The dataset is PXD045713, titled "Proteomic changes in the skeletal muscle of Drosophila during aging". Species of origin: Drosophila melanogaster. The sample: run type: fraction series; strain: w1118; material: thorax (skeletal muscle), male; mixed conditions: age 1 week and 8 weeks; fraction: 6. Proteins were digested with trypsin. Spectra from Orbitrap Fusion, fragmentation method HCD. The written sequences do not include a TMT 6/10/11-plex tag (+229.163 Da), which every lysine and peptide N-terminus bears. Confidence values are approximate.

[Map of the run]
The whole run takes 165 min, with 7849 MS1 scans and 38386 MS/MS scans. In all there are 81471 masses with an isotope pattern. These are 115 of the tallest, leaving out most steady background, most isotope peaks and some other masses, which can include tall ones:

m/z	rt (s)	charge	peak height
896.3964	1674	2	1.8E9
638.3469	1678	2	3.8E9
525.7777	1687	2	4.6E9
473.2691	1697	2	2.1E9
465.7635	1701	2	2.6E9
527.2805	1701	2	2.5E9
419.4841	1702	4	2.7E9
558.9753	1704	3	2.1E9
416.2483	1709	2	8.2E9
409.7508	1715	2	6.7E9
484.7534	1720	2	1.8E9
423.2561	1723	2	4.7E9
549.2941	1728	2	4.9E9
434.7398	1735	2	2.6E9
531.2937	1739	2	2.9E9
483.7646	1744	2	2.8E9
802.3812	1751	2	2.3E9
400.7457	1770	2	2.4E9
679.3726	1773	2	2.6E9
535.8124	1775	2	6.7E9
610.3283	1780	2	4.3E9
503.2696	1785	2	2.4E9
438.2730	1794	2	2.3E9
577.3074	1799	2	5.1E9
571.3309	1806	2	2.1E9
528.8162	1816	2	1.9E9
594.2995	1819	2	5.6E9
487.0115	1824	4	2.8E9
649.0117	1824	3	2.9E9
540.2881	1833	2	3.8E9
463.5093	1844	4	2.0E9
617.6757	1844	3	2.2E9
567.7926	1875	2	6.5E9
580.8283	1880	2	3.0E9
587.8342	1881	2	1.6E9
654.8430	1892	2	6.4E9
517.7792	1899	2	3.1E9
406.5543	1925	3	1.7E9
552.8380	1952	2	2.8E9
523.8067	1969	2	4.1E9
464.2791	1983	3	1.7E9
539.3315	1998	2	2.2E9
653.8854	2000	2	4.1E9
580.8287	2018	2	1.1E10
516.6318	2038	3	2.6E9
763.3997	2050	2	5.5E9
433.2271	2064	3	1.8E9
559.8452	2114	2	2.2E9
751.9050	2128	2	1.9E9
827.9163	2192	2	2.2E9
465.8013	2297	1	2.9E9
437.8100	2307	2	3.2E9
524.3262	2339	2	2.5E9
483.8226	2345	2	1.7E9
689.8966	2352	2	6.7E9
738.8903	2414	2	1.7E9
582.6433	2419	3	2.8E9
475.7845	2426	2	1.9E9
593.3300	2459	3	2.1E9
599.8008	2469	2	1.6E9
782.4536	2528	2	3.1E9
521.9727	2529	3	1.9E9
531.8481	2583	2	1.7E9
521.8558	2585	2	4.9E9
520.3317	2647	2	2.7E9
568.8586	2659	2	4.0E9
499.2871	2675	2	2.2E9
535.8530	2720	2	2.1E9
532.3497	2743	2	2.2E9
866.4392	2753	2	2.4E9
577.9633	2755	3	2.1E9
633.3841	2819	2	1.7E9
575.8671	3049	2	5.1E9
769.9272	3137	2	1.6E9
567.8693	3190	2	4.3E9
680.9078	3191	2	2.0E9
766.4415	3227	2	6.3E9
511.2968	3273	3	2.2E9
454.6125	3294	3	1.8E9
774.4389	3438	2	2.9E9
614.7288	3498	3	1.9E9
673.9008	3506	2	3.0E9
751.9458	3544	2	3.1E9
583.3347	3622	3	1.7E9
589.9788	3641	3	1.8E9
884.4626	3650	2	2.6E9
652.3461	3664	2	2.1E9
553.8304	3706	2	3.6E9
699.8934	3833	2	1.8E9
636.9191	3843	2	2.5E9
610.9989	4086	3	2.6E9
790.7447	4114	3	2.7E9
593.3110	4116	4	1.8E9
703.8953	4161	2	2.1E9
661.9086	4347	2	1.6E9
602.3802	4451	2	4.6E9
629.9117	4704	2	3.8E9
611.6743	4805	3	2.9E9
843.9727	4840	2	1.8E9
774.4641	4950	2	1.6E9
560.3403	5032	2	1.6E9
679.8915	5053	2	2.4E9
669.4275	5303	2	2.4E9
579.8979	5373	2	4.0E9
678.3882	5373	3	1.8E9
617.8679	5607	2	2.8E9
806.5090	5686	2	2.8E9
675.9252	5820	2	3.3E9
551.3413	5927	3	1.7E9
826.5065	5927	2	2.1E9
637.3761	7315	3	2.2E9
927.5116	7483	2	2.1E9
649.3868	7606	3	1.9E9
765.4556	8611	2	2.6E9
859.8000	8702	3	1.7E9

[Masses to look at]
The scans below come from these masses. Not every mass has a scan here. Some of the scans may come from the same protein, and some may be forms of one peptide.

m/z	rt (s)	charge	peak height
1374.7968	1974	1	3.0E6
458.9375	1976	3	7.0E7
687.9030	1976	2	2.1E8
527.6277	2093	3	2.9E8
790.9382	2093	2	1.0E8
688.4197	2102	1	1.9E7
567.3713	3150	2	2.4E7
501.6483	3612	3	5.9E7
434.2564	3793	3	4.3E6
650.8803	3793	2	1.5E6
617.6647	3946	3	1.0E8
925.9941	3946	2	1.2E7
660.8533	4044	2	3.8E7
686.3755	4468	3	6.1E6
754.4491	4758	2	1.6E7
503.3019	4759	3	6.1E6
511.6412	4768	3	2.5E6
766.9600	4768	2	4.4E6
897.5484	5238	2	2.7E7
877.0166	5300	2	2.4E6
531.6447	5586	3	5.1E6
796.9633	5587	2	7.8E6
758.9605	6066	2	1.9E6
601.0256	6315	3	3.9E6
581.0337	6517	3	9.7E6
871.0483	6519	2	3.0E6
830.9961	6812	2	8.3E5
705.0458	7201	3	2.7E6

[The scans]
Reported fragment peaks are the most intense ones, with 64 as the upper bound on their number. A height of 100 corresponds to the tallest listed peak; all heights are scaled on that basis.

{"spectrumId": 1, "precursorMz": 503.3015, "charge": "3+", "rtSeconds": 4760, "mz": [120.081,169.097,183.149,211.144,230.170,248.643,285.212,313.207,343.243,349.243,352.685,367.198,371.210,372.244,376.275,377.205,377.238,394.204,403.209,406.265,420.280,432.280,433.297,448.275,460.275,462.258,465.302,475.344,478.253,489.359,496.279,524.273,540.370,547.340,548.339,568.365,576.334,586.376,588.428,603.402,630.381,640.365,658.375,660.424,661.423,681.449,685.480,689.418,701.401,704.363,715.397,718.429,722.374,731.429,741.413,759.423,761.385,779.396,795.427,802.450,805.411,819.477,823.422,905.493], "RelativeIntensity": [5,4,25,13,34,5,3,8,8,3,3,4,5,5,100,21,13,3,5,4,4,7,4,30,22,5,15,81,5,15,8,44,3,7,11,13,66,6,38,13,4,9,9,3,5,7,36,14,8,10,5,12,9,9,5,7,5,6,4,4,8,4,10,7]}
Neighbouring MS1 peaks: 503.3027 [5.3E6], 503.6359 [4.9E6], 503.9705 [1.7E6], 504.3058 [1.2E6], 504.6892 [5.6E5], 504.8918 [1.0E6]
Assigned peaks:
376.275 y1
489.359 y2
603.402 y3
718.429 y4
819.477 y5
377.238 b1
448.275 b2
576.334 b3
689.418 b4
905.493 b6
586.376 y3-NH3
701.401 y4-NH3
802.450 y5-NH3
349.243 a1
420.280 a2
548.339 a3
661.423 a4
120.081 immonium F
230.170 cleaved tag
Candidate: FAQLTDNLK [0.99]
Protein: RH23112p (JhI-26, Q8IGH1)

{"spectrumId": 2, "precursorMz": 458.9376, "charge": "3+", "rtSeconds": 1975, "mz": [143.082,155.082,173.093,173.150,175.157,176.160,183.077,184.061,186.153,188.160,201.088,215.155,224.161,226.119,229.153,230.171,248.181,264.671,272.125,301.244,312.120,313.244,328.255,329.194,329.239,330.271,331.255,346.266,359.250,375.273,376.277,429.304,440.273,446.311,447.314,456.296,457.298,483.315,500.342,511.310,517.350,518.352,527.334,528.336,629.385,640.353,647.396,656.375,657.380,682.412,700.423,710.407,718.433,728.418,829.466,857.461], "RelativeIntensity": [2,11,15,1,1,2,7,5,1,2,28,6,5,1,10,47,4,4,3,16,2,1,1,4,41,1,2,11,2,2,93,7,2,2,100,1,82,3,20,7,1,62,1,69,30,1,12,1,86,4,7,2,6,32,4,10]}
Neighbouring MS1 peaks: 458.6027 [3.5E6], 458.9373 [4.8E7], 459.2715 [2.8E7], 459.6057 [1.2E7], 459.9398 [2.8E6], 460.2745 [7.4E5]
Assigned peaks:
376.277 y1
447.314 y2
224.161 y2++
518.352 y3
647.396 y4
718.433 y5
329.239 b1
457.298 b2
528.336 b3
657.380 b4
728.418 b5
857.461 b6
359.250 y1-NH3
629.385 y4-H2O
700.423 y5-H2O
829.466 y6-H2O
440.273 b2-NH3
511.310 b3-NH3
640.353 b4-NH3
710.407 b5-H2O
301.244 a1
429.304 a2
500.342 a3
143.082 internal AA
173.093 internal AE-CO
183.077 internal AE-H2O
201.088 internal AE
272.125 internal AEA
230.171 cleaved tag
Candidate: VQAEAEAAK [0.99]
Protein: Proteasome subunit alpha type-4 (Prosalpha3, P18053)

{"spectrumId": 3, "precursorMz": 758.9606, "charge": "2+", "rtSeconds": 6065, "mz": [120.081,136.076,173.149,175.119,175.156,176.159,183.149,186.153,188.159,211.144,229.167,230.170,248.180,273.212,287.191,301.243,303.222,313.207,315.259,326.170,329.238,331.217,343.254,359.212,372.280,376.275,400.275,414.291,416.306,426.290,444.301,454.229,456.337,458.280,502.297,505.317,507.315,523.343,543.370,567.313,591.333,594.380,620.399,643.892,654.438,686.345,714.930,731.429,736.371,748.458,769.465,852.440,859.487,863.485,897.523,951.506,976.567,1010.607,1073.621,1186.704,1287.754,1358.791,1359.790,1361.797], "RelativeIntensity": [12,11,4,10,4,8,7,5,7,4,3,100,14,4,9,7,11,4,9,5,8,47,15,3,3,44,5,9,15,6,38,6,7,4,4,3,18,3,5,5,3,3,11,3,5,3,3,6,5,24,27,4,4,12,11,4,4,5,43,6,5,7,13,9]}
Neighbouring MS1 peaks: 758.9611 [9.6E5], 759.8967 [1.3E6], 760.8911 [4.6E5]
Assigned peaks:
376.275 y1
507.315 y2
620.399 y3
748.458 y4
863.485 y5
976.567 y6
1073.621 y7
1186.704 y8
331.217 b1
444.301 b2
654.438 b4
769.465 b5
897.523 b6
1010.607 b7
731.429 y4-NH3
426.290 b2-H2O
523.343 b3-H2O
303.222 a1
416.306 a2
183.149 internal LP-CO
211.144 internal LP
326.170 internal PLD
454.229 internal PLDQ
567.313 internal PLDQL
230.170 cleaved tag
Candidate: TLPLDQLMK [0.99]
Protein: Secretory 24AB, isoform A (Sec24AB, A1Z813)

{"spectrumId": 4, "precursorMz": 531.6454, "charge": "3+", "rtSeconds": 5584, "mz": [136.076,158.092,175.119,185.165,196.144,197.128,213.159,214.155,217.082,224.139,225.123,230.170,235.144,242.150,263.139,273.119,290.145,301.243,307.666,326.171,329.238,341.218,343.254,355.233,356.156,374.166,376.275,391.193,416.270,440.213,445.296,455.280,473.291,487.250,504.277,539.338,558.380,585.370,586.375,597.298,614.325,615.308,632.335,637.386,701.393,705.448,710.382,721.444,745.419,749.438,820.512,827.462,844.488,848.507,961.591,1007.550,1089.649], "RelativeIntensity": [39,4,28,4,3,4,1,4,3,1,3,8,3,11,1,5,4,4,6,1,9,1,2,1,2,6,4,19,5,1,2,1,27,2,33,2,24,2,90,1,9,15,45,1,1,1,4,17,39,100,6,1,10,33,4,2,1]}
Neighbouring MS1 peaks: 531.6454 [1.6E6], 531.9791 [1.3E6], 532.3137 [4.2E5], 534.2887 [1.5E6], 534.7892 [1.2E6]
Assigned peaks:
175.119 y1
290.145 y2
391.193 y3
504.277 y4
632.335 y5
745.419 y6
844.488 y7
1007.550 y8
329.238 b1
416.270 b2
473.291 b3
586.375 b4
749.438 b5
848.507 b6
961.591 b7
1089.649 b8
158.092 y1-NH3
273.119 y2-NH3
374.166 y3-NH3
487.250 y4-NH3
614.325 y5-H2O
615.308 y5-NH3
307.666 y5-H2O++
827.462 y7-NH3
455.280 b3-H2O
301.243 a1
445.296 a3
558.380 a4
721.444 a5
820.512 a6
185.165 internal VI-CO
213.159 internal VI
214.155 internal IQ-CO
217.082 internal TD
235.144 internal YV-CO
242.150 internal IQ
263.139 internal YV
341.218 internal VIQ
355.233 internal IQI
136.076 immonium Y
230.170 cleaved tag
Candidate: VSGLYVIQITDR [0.99]
Protein: Ragulator complex protein LAMTOR3 homolog (Lamtor3, Q9VJD2)

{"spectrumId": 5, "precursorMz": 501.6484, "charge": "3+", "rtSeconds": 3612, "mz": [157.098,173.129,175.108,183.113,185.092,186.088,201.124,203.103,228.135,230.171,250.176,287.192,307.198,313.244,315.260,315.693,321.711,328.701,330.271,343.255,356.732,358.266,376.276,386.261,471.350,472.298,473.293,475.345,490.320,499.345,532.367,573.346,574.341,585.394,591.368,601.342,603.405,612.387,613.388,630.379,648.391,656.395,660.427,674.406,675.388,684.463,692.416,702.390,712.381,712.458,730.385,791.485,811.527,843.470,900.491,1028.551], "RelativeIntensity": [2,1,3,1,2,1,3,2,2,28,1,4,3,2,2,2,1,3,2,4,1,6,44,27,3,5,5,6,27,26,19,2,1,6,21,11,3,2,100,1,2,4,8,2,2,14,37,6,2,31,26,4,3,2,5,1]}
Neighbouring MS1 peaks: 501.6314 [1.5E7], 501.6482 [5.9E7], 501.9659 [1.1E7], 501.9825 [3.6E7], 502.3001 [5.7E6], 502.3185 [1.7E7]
Assigned peaks:
376.276 y1
490.320 y2
591.368 y3
692.416 y4
791.485 y5
287.192 b1
386.261 b2
499.345 b3
613.388 b4
712.458 b5
811.527 b6
473.293 y2-NH3
574.341 y3-NH3
674.406 y4-H2O
675.388 y4-NH3
358.266 a2
471.350 a3
585.394 a4
684.463 a5
173.129 internal VT-CO
175.108 internal TT-CO
183.113 internal VT-H2O
185.092 internal TT-H2O
201.124 internal VT
203.103 internal TT
228.135 internal IN
230.171 cleaved tag
Candidate: GVINVVTTNK [0.99]
Protein: Succinate-semialdehyde dehydrogenase (Ssadh, Q9VBP6)
Probably mixed in: IEEEIGAGVK [z=3] - b2 472.298, y2 475.345, y3 532.367, b3 601.342, y4 603.405, y5 660.427, b4 730.385, b5 843.470, b6 900.491, b8 1028.551

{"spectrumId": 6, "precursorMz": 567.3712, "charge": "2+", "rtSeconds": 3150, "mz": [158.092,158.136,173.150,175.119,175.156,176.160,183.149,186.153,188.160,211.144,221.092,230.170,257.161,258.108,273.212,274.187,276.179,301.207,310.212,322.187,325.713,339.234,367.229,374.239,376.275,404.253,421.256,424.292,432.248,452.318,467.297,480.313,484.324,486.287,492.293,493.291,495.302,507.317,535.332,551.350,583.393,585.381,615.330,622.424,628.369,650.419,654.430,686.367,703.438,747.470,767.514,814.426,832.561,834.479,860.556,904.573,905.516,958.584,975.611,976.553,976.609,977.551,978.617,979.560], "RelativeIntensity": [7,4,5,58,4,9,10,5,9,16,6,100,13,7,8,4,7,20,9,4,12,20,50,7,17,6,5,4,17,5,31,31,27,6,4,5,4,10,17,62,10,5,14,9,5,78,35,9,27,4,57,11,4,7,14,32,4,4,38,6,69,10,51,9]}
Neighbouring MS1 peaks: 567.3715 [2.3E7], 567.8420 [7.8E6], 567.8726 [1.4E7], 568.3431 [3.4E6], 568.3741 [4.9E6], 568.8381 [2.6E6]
Assigned peaks:
175.119 y1
274.187 y2
484.324 y4
583.393 y5
654.430 y6
767.514 y7
367.229 b1
480.313 b2
551.350 b3
650.419 b4
325.713 b4++
747.470 b5
374.239 b5++
860.556 b6
158.092 y1-NH3
257.161 y2-NH3
467.297 y4-NH3
339.234 a1
452.318 a2
622.424 a4
832.561 a6
183.149 internal PL-CO
211.144 internal PL
310.212 internal VPL
230.170 cleaved tag
Candidate: HLAVPLVR [0.99]
Protein: Proteasome subunit beta type-4 (Prosbeta7, Q9VNA5)

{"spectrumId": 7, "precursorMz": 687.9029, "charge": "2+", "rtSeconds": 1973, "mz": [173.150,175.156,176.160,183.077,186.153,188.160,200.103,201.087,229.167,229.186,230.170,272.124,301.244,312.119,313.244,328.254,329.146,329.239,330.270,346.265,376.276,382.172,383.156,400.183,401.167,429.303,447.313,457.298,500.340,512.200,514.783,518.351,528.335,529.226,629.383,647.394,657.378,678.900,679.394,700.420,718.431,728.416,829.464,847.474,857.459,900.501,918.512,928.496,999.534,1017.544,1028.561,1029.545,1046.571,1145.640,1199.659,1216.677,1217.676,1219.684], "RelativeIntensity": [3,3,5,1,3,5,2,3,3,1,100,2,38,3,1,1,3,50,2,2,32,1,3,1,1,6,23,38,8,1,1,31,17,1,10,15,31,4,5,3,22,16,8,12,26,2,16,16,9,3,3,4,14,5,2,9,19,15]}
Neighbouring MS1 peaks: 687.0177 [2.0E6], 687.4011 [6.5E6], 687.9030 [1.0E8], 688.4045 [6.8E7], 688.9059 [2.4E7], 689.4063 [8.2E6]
The same neutral mass as scan 2, in a different charge state and at about the same time. Recurring here: that scan's b4, b5, b6, y1, y2, y3, y4 and y5.
Assigned peaks:
376.276 y1
447.313 y2
518.351 y3
647.394 y4
718.431 y5
847.474 y6
918.512 y7
1046.571 y8
329.239 b1
457.298 b2
528.335 b3
657.378 b4
728.416 b5
857.459 b6
928.496 b7
999.534 b8
629.383 y4-H2O
700.420 y5-H2O
829.464 y6-H2O
900.501 y7-H2O
1028.561 y8-H2O
1029.545 y8-NH3
514.783 y8-H2O++
301.244 a1
429.303 a2
500.340 a3
678.900 precursor-H2O++
679.394 precursor-NH3++
183.077 internal AE-H2O
200.103 internal QA
201.087 internal AE
272.124 internal AEA
329.146 internal QAE
400.183 internal QAEA
401.167 internal AEAE
230.170 cleaved tag
Candidate: VQAEAEAAK [0.99]
Protein: Proteasome subunit alpha type-4 (Prosalpha3, P18053)

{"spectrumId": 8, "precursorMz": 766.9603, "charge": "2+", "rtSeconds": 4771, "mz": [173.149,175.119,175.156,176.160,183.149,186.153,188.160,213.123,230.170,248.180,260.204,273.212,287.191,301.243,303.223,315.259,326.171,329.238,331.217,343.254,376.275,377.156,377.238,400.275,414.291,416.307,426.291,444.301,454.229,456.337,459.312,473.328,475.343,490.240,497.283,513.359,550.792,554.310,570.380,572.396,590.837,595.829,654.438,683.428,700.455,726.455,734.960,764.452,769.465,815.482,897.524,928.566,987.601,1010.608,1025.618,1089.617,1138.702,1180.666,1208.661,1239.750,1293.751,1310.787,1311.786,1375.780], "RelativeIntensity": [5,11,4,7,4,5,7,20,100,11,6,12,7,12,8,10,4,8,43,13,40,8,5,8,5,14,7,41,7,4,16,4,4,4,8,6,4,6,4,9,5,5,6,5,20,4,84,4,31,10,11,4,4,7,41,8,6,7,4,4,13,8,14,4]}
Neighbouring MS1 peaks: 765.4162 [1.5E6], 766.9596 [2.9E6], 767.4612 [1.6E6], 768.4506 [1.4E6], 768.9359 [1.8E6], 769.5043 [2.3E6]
Relative to scan 3, the neutral mass is about 16.00 Da heavier. The peaks in common include scan 3's b1, b2, b4, b5, b6, b7 and y1. Shifted by that mass: scan 3's y4 to 764.452, y7 to 1089.617.
Assigned peaks:
376.275 y1
764.452 y4
1089.617 y7
331.217 b1
444.301 b2
654.438 b4
769.465 b5
897.524 b6
1010.608 b7
459.312 y2-CH4SO
572.396 y3-CH4SO
700.455 y4-CH4SO
815.482 y5-CH4SO
928.566 y6-CH4SO
1025.618 y7-CH4SO
1138.702 y8-CH4SO
426.291 b2-H2O
303.223 a1
416.307 a2
513.359 a3
734.960 precursor-CH4SO++
326.171 internal PLD
454.229 internal PLDQ
230.170 cleaved tag
Candidate: TLPLDQLM[+15.9949]K [0.99]
Protein: Secretory 24AB, isoform A (Sec24AB, A1Z813)

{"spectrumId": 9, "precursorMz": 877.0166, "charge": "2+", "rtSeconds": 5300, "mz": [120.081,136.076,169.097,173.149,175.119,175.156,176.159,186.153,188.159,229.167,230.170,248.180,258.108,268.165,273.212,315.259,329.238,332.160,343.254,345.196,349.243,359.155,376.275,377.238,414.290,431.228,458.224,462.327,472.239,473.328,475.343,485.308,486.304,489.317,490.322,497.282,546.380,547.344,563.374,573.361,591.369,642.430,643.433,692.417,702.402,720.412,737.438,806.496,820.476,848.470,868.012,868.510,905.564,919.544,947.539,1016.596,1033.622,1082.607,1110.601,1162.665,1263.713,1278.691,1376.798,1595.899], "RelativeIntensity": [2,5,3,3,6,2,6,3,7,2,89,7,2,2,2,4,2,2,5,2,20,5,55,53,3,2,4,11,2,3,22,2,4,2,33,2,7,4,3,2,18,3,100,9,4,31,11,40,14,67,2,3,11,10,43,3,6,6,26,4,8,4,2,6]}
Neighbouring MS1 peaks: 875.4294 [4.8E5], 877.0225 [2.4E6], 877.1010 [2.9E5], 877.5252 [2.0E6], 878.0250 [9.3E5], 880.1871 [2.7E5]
Assigned peaks:
376.275 y1
475.343 y2
546.380 y3
643.433 y4
806.496 y5
905.564 y6
1033.622 y7
1162.665 y8
1263.713 y9
1376.798 y10
377.238 b1
490.322 b2
591.369 b3
720.412 b4
848.470 b5
947.539 b6
1110.601 b7
1278.691 b9
1016.596 y7-NH3
573.361 b3-H2O
702.402 b4-H2O
349.243 a1
462.327 a2
563.374 a3
692.417 a4
820.476 a5
919.544 a6
1082.607 a7
868.012 precursor-H2O++
868.510 precursor-NH3++
169.097 internal PA
258.108 internal EQ
268.165 internal PAV
332.160 internal YPA
359.155 internal TEQ
431.228 internal VYPA
458.224 internal TEQV
472.239 internal ITEQ
120.081 immonium F
136.076 immonium Y
230.170 cleaved tag
Candidate: FITEQVYPAVK [0.99]
Protein: GILT-like protein 1 (GILT1, Q95RA9)

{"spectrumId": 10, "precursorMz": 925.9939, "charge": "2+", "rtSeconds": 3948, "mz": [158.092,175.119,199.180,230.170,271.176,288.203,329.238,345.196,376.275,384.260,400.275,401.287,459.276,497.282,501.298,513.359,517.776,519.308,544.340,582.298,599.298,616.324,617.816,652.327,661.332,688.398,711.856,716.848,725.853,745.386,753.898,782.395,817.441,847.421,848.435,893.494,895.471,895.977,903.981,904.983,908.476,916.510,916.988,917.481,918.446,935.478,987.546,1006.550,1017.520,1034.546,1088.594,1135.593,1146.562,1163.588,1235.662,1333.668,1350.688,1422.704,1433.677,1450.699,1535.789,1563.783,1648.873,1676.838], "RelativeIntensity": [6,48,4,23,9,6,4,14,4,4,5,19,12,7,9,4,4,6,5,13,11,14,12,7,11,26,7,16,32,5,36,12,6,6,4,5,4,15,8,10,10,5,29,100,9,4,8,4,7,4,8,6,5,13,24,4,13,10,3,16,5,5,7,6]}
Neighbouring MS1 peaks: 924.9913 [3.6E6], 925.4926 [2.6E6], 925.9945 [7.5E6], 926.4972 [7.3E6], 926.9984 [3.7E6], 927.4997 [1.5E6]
Assigned peaks:
175.119 y1
288.203 y2
401.287 y3
688.398 y6
817.441 y7
916.510 y8
987.546 y9
1088.594 y10
1235.662 y11
1350.688 y12
753.898 y13++
345.196 b1
501.298 b2
616.324 b3
935.478 b6
1034.546 b7
517.776 b7++
1163.588 b8
582.298 b8++
617.816 b9++
661.332 b10++
1450.699 b11
725.853 b11++
1563.783 b12
782.395 b12++
158.092 y1-NH3
271.176 y2-NH3
384.260 y3-NH3
1333.668 y12-NH3
599.298 b3-NH3
745.386 b4-H2O
847.421 b5-NH3
918.446 b6-NH3
1017.520 b7-NH3
1146.562 b8-NH3
652.327 b10-H2O++
1433.677 b11-NH3
716.848 b11-H2O++
1006.550 a7
1135.593 a8
1422.704 a11
1535.789 a12
916.988 precursor-H2O++
917.481 precursor-NH3++
230.170 cleaved tag
Candidate: DRDFTAVEASELIR [0.99]
Protein: Proteasome subunit beta type-4 (Prosbeta7, Q9VNA5)

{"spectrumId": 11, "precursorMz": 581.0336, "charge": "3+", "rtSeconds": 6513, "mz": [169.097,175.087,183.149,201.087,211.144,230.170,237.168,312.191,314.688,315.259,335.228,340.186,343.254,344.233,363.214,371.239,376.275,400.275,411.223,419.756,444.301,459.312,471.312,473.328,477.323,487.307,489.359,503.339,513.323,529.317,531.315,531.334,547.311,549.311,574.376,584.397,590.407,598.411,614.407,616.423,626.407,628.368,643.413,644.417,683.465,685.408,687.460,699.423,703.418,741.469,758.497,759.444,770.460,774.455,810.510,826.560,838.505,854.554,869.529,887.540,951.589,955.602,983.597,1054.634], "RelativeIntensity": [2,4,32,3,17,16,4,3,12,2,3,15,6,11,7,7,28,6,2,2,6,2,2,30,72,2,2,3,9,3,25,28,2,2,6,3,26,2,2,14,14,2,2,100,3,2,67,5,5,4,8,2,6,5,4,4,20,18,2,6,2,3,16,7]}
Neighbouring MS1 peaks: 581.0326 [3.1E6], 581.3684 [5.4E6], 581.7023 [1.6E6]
Assigned peaks:
376.275 y1
477.323 y2
590.407 y3
687.460 y4
344.233 y4++
758.497 y5
887.540 y6
343.254 b1
444.301 b2
531.334 b3
644.417 b4
741.469 b5
854.554 b6
983.597 b7
1054.634 b8
459.312 y2-H2O
335.228 y4-H2O++
371.239 y5-NH3++
869.529 y6-H2O
513.323 b3-H2O
626.407 b4-H2O
315.259 a1
503.339 a3
616.423 a4
826.560 a6
955.602 a7
169.097 internal AP
183.149 internal LP-CO
201.087 internal EA
211.144 internal LP
312.191 internal PIT
340.186 internal PLE
411.223 internal PLEA
230.170 cleaved tag
Candidate: LTSLPLEAPITK [0.99]
Protein: High affinity cAMP-specific and IBMX-insensitive 3',5'-cyclic phosphodiesterase 8 (Pde8, Q6NNF2)

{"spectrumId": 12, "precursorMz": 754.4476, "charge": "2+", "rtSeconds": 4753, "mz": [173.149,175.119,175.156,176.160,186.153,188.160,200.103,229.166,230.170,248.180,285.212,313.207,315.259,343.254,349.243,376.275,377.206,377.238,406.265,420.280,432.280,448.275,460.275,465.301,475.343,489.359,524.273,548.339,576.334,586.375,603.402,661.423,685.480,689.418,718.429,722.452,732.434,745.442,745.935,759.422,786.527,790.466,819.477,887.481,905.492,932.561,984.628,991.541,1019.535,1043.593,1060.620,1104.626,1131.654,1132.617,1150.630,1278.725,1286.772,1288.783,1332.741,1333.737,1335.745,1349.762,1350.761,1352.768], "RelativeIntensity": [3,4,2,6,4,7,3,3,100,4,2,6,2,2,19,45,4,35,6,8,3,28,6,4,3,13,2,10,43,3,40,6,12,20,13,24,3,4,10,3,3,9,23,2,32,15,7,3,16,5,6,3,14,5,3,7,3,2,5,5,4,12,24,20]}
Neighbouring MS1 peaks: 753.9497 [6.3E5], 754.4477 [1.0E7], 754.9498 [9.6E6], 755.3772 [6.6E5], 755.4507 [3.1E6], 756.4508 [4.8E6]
Same neutral mass as scan 1, at another charge and at about the same time. Shared peaks include scan 1's b3, b4, b6, y1, y2, y3, y4 and y5.
Assigned peaks:
376.275 y1
489.359 y2
603.402 y3
718.429 y4
819.477 y5
932.561 y6
1060.620 y7
1131.654 y8
377.238 b1
448.275 b2
576.334 b3
689.418 b4
790.466 b5
905.492 b6
1019.535 b7
1132.617 b8
586.375 y3-NH3
1043.593 y7-NH3
887.481 b6-H2O
349.243 a1
420.280 a2
548.339 a3
661.423 a4
991.541 a7
1104.626 a8
745.442 precursor-H2O++
745.935 precursor-NH3++
200.103 internal AQ
230.170 cleaved tag
Candidate: FAQLTDNLK [0.99]
Protein: RH23112p (JhI-26, Q8IGH1)

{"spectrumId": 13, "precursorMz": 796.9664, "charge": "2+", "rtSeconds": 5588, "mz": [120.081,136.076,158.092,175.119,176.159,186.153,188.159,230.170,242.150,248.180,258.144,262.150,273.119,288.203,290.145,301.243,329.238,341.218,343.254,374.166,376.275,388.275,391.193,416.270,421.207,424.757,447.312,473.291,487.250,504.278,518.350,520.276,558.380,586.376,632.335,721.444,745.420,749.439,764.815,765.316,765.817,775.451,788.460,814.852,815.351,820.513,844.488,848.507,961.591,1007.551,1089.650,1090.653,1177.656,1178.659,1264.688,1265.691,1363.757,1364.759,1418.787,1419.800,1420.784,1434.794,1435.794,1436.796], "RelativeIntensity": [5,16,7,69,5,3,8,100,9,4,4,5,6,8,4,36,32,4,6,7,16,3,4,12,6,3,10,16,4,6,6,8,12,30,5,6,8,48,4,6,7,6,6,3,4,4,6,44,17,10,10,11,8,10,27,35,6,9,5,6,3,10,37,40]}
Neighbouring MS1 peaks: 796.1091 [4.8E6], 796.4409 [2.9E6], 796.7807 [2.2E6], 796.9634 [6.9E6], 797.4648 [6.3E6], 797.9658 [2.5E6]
Same neutral mass as scan 4, in a different charge state and at about the same time. Shared peaks include that scan's y1, y2, y3, y4, y5, y6, y7 and y8.
Assigned peaks:
175.119 y1
290.145 y2
391.193 y3
504.278 y4
632.335 y5
745.420 y6
844.488 y7
1007.551 y8
1177.656 y10
1264.688 y11
329.238 b1
416.270 b2
473.291 b3
586.376 b4
749.439 b5
848.507 b6
961.591 b7
1089.650 b8
158.092 y1-NH3
273.119 y2-NH3
374.166 y3-NH3
487.250 y4-NH3
301.243 a1
388.275 a2
558.380 a4
721.444 a5
820.513 a6
242.150 internal IQ
258.144 internal SGL
341.218 internal VIQ
421.207 internal SGLY
136.076 immonium Y
230.170 cleaved tag
1090.653 b8 isotope
1178.659 y10 isotope
1265.691 y11 isotope
Candidate: VSGLYVIQITDR [0.99]
Protein: Ragulator complex protein LAMTOR3 homolog (Lamtor3, Q9VJD2)

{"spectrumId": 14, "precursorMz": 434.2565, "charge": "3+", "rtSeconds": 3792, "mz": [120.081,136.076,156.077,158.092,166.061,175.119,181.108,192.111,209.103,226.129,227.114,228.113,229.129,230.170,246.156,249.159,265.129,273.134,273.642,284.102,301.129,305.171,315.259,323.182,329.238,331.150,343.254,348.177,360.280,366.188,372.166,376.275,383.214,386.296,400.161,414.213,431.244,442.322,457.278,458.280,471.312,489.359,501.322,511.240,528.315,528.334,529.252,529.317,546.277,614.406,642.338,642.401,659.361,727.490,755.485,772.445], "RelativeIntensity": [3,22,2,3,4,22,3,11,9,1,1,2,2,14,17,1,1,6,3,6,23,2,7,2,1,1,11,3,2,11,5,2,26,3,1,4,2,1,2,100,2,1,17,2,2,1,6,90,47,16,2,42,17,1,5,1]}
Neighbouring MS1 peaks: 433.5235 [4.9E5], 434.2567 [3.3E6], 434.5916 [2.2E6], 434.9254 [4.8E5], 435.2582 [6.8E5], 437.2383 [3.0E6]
Assigned peaks:
175.119 y1
246.156 y2
383.214 y3
192.111 y3++
546.277 y4
273.642 y4++
659.361 y5
772.445 y6
343.254 b1
458.280 b2
529.317 b3
642.401 b4
755.485 b5
158.092 y1-NH3
229.129 y2-NH3
366.188 y3-NH3
529.252 y4-NH3
265.129 y4-NH3++
642.338 y5-NH3
315.259 a1
501.322 a3
614.406 a4
727.490 a5
181.108 internal HA-CO
209.103 internal HA
273.134 internal YH-CO
301.129 internal YH
372.166 internal YHA
414.213 internal IYH
136.076 immonium Y
230.170 cleaved tag
Candidate: IDALIYHAR [0.99]
Protein: Secretory 24AB, isoform A (Sec24AB, A1Z813)

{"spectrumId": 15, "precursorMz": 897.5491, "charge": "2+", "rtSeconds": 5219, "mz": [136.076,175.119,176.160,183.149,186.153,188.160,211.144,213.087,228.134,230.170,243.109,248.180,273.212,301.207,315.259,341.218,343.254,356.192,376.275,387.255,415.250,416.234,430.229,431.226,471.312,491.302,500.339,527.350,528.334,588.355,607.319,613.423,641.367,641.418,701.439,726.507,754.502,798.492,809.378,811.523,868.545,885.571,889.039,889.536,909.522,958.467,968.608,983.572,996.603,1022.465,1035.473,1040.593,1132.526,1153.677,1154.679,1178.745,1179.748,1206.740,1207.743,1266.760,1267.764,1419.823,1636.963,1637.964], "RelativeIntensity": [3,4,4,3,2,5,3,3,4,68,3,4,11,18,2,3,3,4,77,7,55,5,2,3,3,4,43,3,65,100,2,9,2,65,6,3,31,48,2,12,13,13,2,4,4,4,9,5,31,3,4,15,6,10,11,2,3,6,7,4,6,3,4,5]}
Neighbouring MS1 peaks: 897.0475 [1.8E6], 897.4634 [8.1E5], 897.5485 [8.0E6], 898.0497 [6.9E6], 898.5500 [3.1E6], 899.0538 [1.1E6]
Assigned peaks:
376.275 y1
491.302 y2
588.355 y3
701.439 y4
798.492 y5
983.572 y7
1040.593 y8
1153.677 y9
1266.760 y10
301.207 b1
415.250 b2
528.334 b3
641.418 b4
754.502 b5
811.523 b6
868.545 b7
996.603 b8
1206.740 b10
909.522 y6-NH3
273.212 a1
387.255 a2
500.339 a3
613.423 a4
726.507 a5
968.608 a8
1178.745 a10
889.039 precursor-NH3++
183.149 internal PL-CO
211.144 internal PL
213.087 internal PD
228.134 internal NI
243.109 internal GGQ
341.218 internal NII
356.192 internal LGGQ
230.170 cleaved tag
889.536 precursor-NH3++ isotope
1154.679 y9 isotope
1179.748 a10 isotope
1207.743 b10 isotope
1267.764 y10 isotope
Candidate: ANIILGGQPLPDK [0.99]
Protein: Succinate-semialdehyde dehydrogenase (Ssadh, Q9VBP6)

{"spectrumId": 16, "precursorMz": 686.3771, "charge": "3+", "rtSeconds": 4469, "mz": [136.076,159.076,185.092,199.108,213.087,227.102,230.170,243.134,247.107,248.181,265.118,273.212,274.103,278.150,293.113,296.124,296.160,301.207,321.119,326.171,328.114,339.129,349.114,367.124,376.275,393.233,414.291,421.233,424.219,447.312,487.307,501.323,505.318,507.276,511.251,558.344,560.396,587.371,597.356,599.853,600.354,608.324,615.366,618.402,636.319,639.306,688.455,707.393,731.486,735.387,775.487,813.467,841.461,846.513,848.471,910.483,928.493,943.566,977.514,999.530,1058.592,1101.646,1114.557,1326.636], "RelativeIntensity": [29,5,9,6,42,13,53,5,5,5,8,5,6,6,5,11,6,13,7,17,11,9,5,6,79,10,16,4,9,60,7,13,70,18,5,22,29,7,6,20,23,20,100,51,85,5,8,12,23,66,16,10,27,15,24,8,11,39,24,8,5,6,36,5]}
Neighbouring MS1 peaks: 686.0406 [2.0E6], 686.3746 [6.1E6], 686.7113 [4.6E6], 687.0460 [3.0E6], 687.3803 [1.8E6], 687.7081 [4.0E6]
Assigned peaks:
376.275 y1
505.318 y2
618.402 y3
731.486 y4
846.513 y5
943.566 y6
1058.592 y7
301.207 b1
414.291 b2
501.323 b3
558.344 b4
615.366 b5
841.461 b7
928.493 b8
999.530 b9
1114.557 b10
1326.636 b12
487.307 y2-H2O
597.356 b5-H2O
910.483 b8-H2O
273.212 a1
587.371 a5
813.467 a7
159.076 internal SA
185.092 internal DP-CO
199.108 internal PE-CO
213.087 internal DP
227.102 internal PE
243.134 internal LE
274.103 internal SAD
326.171 internal PDL
328.114 internal DPD
230.170 cleaved tag
Candidate: ALSGGPESADPDLLEK [0.99]
Protein: SD03967p (ABCG1, Q8T9E6)

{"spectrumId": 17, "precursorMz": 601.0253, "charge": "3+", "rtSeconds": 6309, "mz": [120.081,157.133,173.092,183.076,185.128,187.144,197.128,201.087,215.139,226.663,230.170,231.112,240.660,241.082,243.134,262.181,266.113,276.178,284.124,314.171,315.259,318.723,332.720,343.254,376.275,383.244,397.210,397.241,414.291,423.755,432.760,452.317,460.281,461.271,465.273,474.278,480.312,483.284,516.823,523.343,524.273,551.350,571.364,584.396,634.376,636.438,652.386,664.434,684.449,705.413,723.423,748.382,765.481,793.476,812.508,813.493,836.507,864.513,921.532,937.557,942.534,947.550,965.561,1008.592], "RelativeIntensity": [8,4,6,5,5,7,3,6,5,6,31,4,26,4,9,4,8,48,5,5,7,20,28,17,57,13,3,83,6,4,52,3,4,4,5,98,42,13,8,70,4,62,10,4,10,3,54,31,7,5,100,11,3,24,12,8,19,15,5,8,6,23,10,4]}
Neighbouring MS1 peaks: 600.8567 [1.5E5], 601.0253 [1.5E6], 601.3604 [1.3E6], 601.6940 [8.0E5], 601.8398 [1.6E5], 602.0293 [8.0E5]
Assigned peaks:
376.275 y1
523.343 y2
652.386 y3
723.423 y4
836.507 y5
937.557 y6
1008.592 y7
343.254 b1
480.312 b2
240.660 b2++
551.350 b3
276.178 b3++
664.434 b4
332.720 b4++
793.476 b5
397.241 b5++
864.513 b6
432.760 b6++
965.561 b7
483.284 b7++
634.376 y3-H2O
705.413 y4-H2O
423.755 b6-H2O++
947.550 b7-H2O
474.278 b7-H2O++
315.259 a1
452.317 a2
636.438 a4
765.481 a5
157.133 internal AL-CO
173.092 internal AT
183.076 internal EA-H2O
185.128 internal AL
187.144 internal TI-CO
197.128 internal TI-H2O
201.087 internal EA
215.139 internal TI
243.134 internal LE
314.171 internal ALE
120.081 immonium F
230.170 cleaved tag
Candidate: IHALEATIAEFK [0.99]
Protein: Uncharacterized protein, isoform C (Dmel\CG12213, A8JQY2)

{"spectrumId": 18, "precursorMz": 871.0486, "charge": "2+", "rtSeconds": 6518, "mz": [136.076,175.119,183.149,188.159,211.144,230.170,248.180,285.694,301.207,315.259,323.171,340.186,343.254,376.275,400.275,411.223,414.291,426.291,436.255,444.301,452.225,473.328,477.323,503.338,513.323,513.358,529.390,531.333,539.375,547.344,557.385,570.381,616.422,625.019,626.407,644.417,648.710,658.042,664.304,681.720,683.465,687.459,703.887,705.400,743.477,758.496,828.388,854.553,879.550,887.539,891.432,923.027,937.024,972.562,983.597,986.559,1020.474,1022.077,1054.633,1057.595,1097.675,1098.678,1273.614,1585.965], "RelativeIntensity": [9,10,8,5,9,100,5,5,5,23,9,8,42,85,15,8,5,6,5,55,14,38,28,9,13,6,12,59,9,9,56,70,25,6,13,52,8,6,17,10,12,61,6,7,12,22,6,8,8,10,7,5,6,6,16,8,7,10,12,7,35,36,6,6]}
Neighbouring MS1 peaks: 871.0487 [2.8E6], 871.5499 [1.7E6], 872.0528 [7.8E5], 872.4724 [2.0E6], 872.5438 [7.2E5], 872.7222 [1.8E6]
The same neutral mass as scan 11, at another charge and at about the same time. Shared peaks include that scan's b6, b7, b8, y1, y2, y4, y5 and y6.
Assigned peaks:
376.275 y1
477.323 y2
687.459 y4
758.496 y5
887.539 y6
1097.675 y8
343.254 b1
444.301 b2
531.333 b3
644.417 b4
854.553 b6
983.597 b7
1054.633 b8
426.291 b2-H2O
513.323 b3-H2O
626.407 b4-H2O
315.259 a1
503.338 a3
616.422 a4
183.149 internal LP-CO
211.144 internal LP
340.186 internal PLE
411.223 internal PLEA
230.170 cleaved tag
1098.678 y8 isotope
Candidate: LTSLPLEAPITK [0.99]
Protein: High affinity cAMP-specific and IBMX-insensitive 3',5'-cyclic phosphodiesterase 8 (Pde8, Q6NNF2)

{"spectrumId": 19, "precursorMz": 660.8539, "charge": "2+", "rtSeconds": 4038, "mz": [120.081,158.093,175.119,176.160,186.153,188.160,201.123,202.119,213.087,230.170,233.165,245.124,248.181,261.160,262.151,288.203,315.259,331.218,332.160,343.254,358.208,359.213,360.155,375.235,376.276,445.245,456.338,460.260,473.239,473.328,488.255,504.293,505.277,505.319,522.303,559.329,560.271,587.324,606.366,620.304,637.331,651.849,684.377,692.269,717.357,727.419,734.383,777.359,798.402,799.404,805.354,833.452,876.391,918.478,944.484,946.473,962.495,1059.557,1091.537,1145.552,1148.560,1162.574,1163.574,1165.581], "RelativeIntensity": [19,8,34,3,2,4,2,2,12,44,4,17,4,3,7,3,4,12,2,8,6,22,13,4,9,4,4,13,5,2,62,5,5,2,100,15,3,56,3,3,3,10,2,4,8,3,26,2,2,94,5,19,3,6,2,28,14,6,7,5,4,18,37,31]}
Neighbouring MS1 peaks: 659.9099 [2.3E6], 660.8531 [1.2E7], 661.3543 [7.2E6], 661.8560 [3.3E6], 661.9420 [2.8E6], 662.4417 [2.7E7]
Assigned peaks:
175.119 y1
262.151 y2
375.235 y3
522.303 y4
637.331 y5
734.383 y6
833.452 y7
962.495 y8
359.213 b1
488.255 b2
587.324 b3
684.377 b4
799.404 b5
946.473 b6
1059.557 b7
158.093 y1-NH3
245.124 y2-NH3
358.208 y3-NH3
504.293 y4-H2O
505.277 y4-NH3
620.304 y5-NH3
717.357 y6-NH3
944.484 y8-H2O
473.239 y8-NH3++
331.218 a1
460.260 a2
559.329 a3
918.478 a6
651.849 precursor-H2O++
201.123 internal LS
213.087 internal PD
233.165 internal FL-CO
261.160 internal FL
360.155 internal PDF
560.271 internal PDFLS
120.081 immonium F
230.170 cleaved tag
Candidate: EEVPDFLSR [0.99]
Protein: RH23112p (JhI-26, Q8IGH1)

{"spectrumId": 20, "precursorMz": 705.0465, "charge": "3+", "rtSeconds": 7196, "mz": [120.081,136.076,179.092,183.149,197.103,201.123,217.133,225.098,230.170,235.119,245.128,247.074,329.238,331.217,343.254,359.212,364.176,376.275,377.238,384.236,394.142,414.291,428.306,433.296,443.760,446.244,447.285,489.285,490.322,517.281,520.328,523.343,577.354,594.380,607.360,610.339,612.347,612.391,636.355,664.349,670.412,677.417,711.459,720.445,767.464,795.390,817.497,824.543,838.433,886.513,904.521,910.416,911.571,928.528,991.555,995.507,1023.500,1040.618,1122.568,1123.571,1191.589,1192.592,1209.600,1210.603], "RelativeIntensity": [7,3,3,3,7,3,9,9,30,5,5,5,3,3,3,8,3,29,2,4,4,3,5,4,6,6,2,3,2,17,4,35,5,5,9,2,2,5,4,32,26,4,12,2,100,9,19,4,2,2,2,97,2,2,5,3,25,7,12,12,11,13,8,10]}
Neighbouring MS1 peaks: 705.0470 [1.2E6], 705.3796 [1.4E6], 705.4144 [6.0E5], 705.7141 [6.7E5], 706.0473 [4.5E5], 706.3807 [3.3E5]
Assigned peaks:
376.275 y1
523.343 y2
670.412 y3
767.464 y4
384.236 y4++
904.521 y5
991.555 y6
359.212 b1
446.244 b2
517.281 b3
664.349 b4
795.390 b5
910.416 b6
1023.500 b7
1122.568 b8
1209.600 b9
1191.589 b9-H2O
331.217 a1
489.285 a3
636.355 a4
995.507 a7
197.103 internal SH-CO
217.133 internal PF-CO
225.098 internal SH
235.119 internal HP
245.128 internal PF
247.074 internal MD
394.142 internal FMD
120.081 immonium F
230.170 cleaved tag
1123.571 b8 isotope
1192.592 b9-H2O isotope
1210.603 b9 isotope
Candidate: ESAFMDIVSHPFFK [0.99]
Protein: Atypical protein kinase C (aPKC, A1Z9X0)

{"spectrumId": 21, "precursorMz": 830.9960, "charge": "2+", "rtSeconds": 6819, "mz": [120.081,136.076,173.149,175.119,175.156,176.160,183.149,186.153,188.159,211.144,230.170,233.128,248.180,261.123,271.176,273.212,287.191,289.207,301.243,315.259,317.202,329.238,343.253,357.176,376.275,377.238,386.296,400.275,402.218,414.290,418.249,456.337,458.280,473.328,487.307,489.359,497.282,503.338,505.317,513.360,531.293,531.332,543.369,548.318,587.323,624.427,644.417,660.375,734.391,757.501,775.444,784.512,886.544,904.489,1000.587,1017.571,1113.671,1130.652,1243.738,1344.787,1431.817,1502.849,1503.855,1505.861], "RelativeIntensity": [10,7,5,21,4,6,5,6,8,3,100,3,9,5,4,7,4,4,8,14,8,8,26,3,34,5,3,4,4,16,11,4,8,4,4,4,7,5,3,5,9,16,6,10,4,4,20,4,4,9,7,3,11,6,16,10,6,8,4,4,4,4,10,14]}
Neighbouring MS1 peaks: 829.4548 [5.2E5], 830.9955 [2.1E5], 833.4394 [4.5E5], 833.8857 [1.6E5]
Assigned peaks:
175.119 y1
548.318 y4
775.444 y6
904.489 y7
1017.571 y8
1130.652 y9
1243.738 y10
1344.787 y11
317.202 b1
418.249 b2
531.332 b3
644.417 b4
757.501 b5
886.544 b6
1000.587 b7
1113.671 b8
271.176 y2-NH3
531.293 y4-NH3
289.207 a1
503.338 a3
357.176 internal IEN
136.076 immonium Y
230.170 cleaved tag
Candidate: STLIIENIPYLR [0.99]
Protein: FI24132p1 (CG9507-RA, T1W2R4)

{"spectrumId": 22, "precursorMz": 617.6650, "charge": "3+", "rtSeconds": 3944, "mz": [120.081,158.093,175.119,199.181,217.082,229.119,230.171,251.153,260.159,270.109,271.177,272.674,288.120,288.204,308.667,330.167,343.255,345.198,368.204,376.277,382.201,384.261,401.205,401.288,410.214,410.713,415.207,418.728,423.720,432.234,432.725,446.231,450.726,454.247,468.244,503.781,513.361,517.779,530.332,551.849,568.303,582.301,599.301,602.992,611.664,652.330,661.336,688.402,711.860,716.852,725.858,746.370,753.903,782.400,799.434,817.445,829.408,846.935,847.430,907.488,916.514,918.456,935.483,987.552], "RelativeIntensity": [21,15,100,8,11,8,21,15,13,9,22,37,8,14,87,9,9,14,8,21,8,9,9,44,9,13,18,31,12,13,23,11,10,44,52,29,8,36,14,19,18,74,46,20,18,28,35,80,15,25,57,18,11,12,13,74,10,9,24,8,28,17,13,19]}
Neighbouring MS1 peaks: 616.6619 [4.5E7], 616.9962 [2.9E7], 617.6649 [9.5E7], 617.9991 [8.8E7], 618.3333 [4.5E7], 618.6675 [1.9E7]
Same neutral mass as scan 10, in a different charge state and at about the same time. Recurring here: scan 10's y1, y2, y3, y6, y7, y8, y9 and y13++.
Assigned peaks:
175.119 y1
288.204 y2
401.288 y3
530.332 y4
688.402 y6
817.445 y7
916.514 y8
987.552 y9
753.903 y13++
345.198 b1
251.153 b2++
308.667 b3++
382.201 b4++
432.725 b5++
935.483 b6
468.244 b6++
517.779 b7++
582.301 b8++
661.336 b10++
725.858 b11++
782.400 b12++
158.093 y1-NH3
271.177 y2-NH3
384.261 y3-NH3
799.434 y7-H2O
599.301 b3-NH3
746.370 b4-NH3
423.720 b5-H2O++
918.456 b6-NH3
652.330 b10-H2O++
716.852 b11-H2O++
907.488 a6
611.664 precursor-H2O+++
217.082 internal SE
229.119 internal VE
270.109 internal EAS-H2O
288.120 internal EAS
330.167 internal SEL
401.205 internal TAVE
120.081 immonium F
230.171 cleaved tag
Candidate: DRDFTAVEASELIR [0.99]
Protein: Proteasome subunit beta type-4 (Prosbeta7, Q9VNA5)

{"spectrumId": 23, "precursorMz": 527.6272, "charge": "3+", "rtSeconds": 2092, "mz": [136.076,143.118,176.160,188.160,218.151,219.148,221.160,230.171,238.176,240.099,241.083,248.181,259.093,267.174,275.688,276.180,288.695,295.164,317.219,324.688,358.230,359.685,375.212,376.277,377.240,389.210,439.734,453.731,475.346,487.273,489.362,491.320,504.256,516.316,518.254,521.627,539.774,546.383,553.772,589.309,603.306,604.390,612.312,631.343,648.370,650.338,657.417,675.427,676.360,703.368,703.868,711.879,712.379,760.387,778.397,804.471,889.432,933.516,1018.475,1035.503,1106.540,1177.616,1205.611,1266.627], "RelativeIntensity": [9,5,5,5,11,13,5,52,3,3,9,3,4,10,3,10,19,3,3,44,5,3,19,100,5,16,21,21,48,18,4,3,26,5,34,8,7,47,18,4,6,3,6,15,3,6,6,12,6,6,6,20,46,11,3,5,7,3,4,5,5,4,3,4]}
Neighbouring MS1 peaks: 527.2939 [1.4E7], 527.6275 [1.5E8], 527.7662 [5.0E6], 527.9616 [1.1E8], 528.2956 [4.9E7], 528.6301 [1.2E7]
Assigned peaks:
376.277 y1
475.346 y2
238.176 y2++
546.383 y3
675.427 y4
804.471 y5
933.516 y6
377.240 b1
267.174 b2++
648.370 b3
324.688 b3++
389.210 b4++
453.731 b5++
1035.503 b6
518.254 b6++
1106.540 b7
553.772 b7++
1205.611 b8
603.306 b8++
657.417 y4-H2O
516.316 b2-NH3
631.343 b3-NH3
760.387 b4-NH3
889.432 b5-NH3
1018.475 b6-NH3
1177.616 a8
521.627 precursor-H2O+++
241.083 internal EE-H2O
259.093 internal EE
230.171 cleaved tag
Candidate: FRDEEEAVK [0.99]
Protein: Succinate-semialdehyde dehydrogenase (Ssadh, Q9VBP6)

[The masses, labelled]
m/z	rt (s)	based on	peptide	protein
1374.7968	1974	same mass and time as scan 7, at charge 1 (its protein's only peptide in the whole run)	VQAEAEAAK	Prosalpha3 (rests on one peptide)
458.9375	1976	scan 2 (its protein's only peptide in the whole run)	VQAEAEAAK	Prosalpha3 (rests on one peptide)
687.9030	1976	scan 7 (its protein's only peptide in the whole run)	VQAEAEAAK	Prosalpha3 (rests on one peptide)
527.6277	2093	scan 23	FRDEEEAVK	Ssadh
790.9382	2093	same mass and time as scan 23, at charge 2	FRDEEEAVK	Ssadh
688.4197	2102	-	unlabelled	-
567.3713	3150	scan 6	HLAVPLVR	Prosbeta7
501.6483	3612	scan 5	GVINVVTTNK	Ssadh
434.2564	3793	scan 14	IDALIYHAR	Sec24AB
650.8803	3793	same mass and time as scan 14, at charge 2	IDALIYHAR	Sec24AB
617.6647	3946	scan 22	DRDFTAVEASELIR	Prosbeta7
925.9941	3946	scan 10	DRDFTAVEASELIR	Prosbeta7
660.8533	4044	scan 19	EEVPDFLSR	JhI-26
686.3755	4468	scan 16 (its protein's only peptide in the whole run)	ALSGGPESADPDLLEK	ABCG1 (rests on one peptide)
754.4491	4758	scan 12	FAQLTDNLK	JhI-26
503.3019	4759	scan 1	FAQLTDNLK	JhI-26
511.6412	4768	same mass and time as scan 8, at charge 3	TLPLDQLM[+15.9949]K	Sec24AB
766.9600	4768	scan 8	TLPLDQLM[+15.9949]K	Sec24AB
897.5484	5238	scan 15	ANIILGGQPLPDK	Ssadh
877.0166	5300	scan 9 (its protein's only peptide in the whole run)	FITEQVYPAVK	GILT1 (rests on one peptide)
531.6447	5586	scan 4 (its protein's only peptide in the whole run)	VSGLYVIQITDR	Lamtor3 (rests on one peptide)
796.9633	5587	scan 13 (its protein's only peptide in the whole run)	VSGLYVIQITDR	Lamtor3 (rests on one peptide)
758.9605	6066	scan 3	TLPLDQLMK	Sec24AB
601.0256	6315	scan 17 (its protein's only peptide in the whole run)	IHALEATIAEFK	Uncharacterized protein, isoform C (A8JQY2) (rests on one peptide)
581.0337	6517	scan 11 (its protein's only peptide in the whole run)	LTSLPLEAPITK	Pde8 (rests on one peptide)
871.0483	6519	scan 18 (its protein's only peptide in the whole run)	LTSLPLEAPITK	Pde8 (rests on one peptide)
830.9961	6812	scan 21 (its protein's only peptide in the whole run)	STLIIENIPYLR	FI24132p1 (T1W2R4) (rests on one peptide)
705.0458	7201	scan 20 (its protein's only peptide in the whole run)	ESAFMDIVSHPFFK	aPKC (rests on one peptide)

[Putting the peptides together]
- Scans 1, 12 and 19: 2 peptides of RH23112p (JhI-26, Q8IGH1). These scans cover residues 202-210 and 355-363 of its 455 residues.
- Scans 3, 8 and 14: 2 peptides of Secretory 24AB, isoform A (Sec24AB, A1Z813). These scans cover residues 1014-1022 and 1031-1039 of its 1184 residues.
- Scans 5, 15 and 23: 3 peptides of Succinate-semialdehyde dehydrogenase (Ssadh, Q9VBP6). These scans cover residues 225-234, 374-386 and 420-428 of its 509 residues.
- Scans 6, 10 and 22: 2 peptides of Proteasome subunit beta type-4 (Prosbeta7, Q9VNA5). These scans cover residues 194-201 and 207-220 of its 268 residues.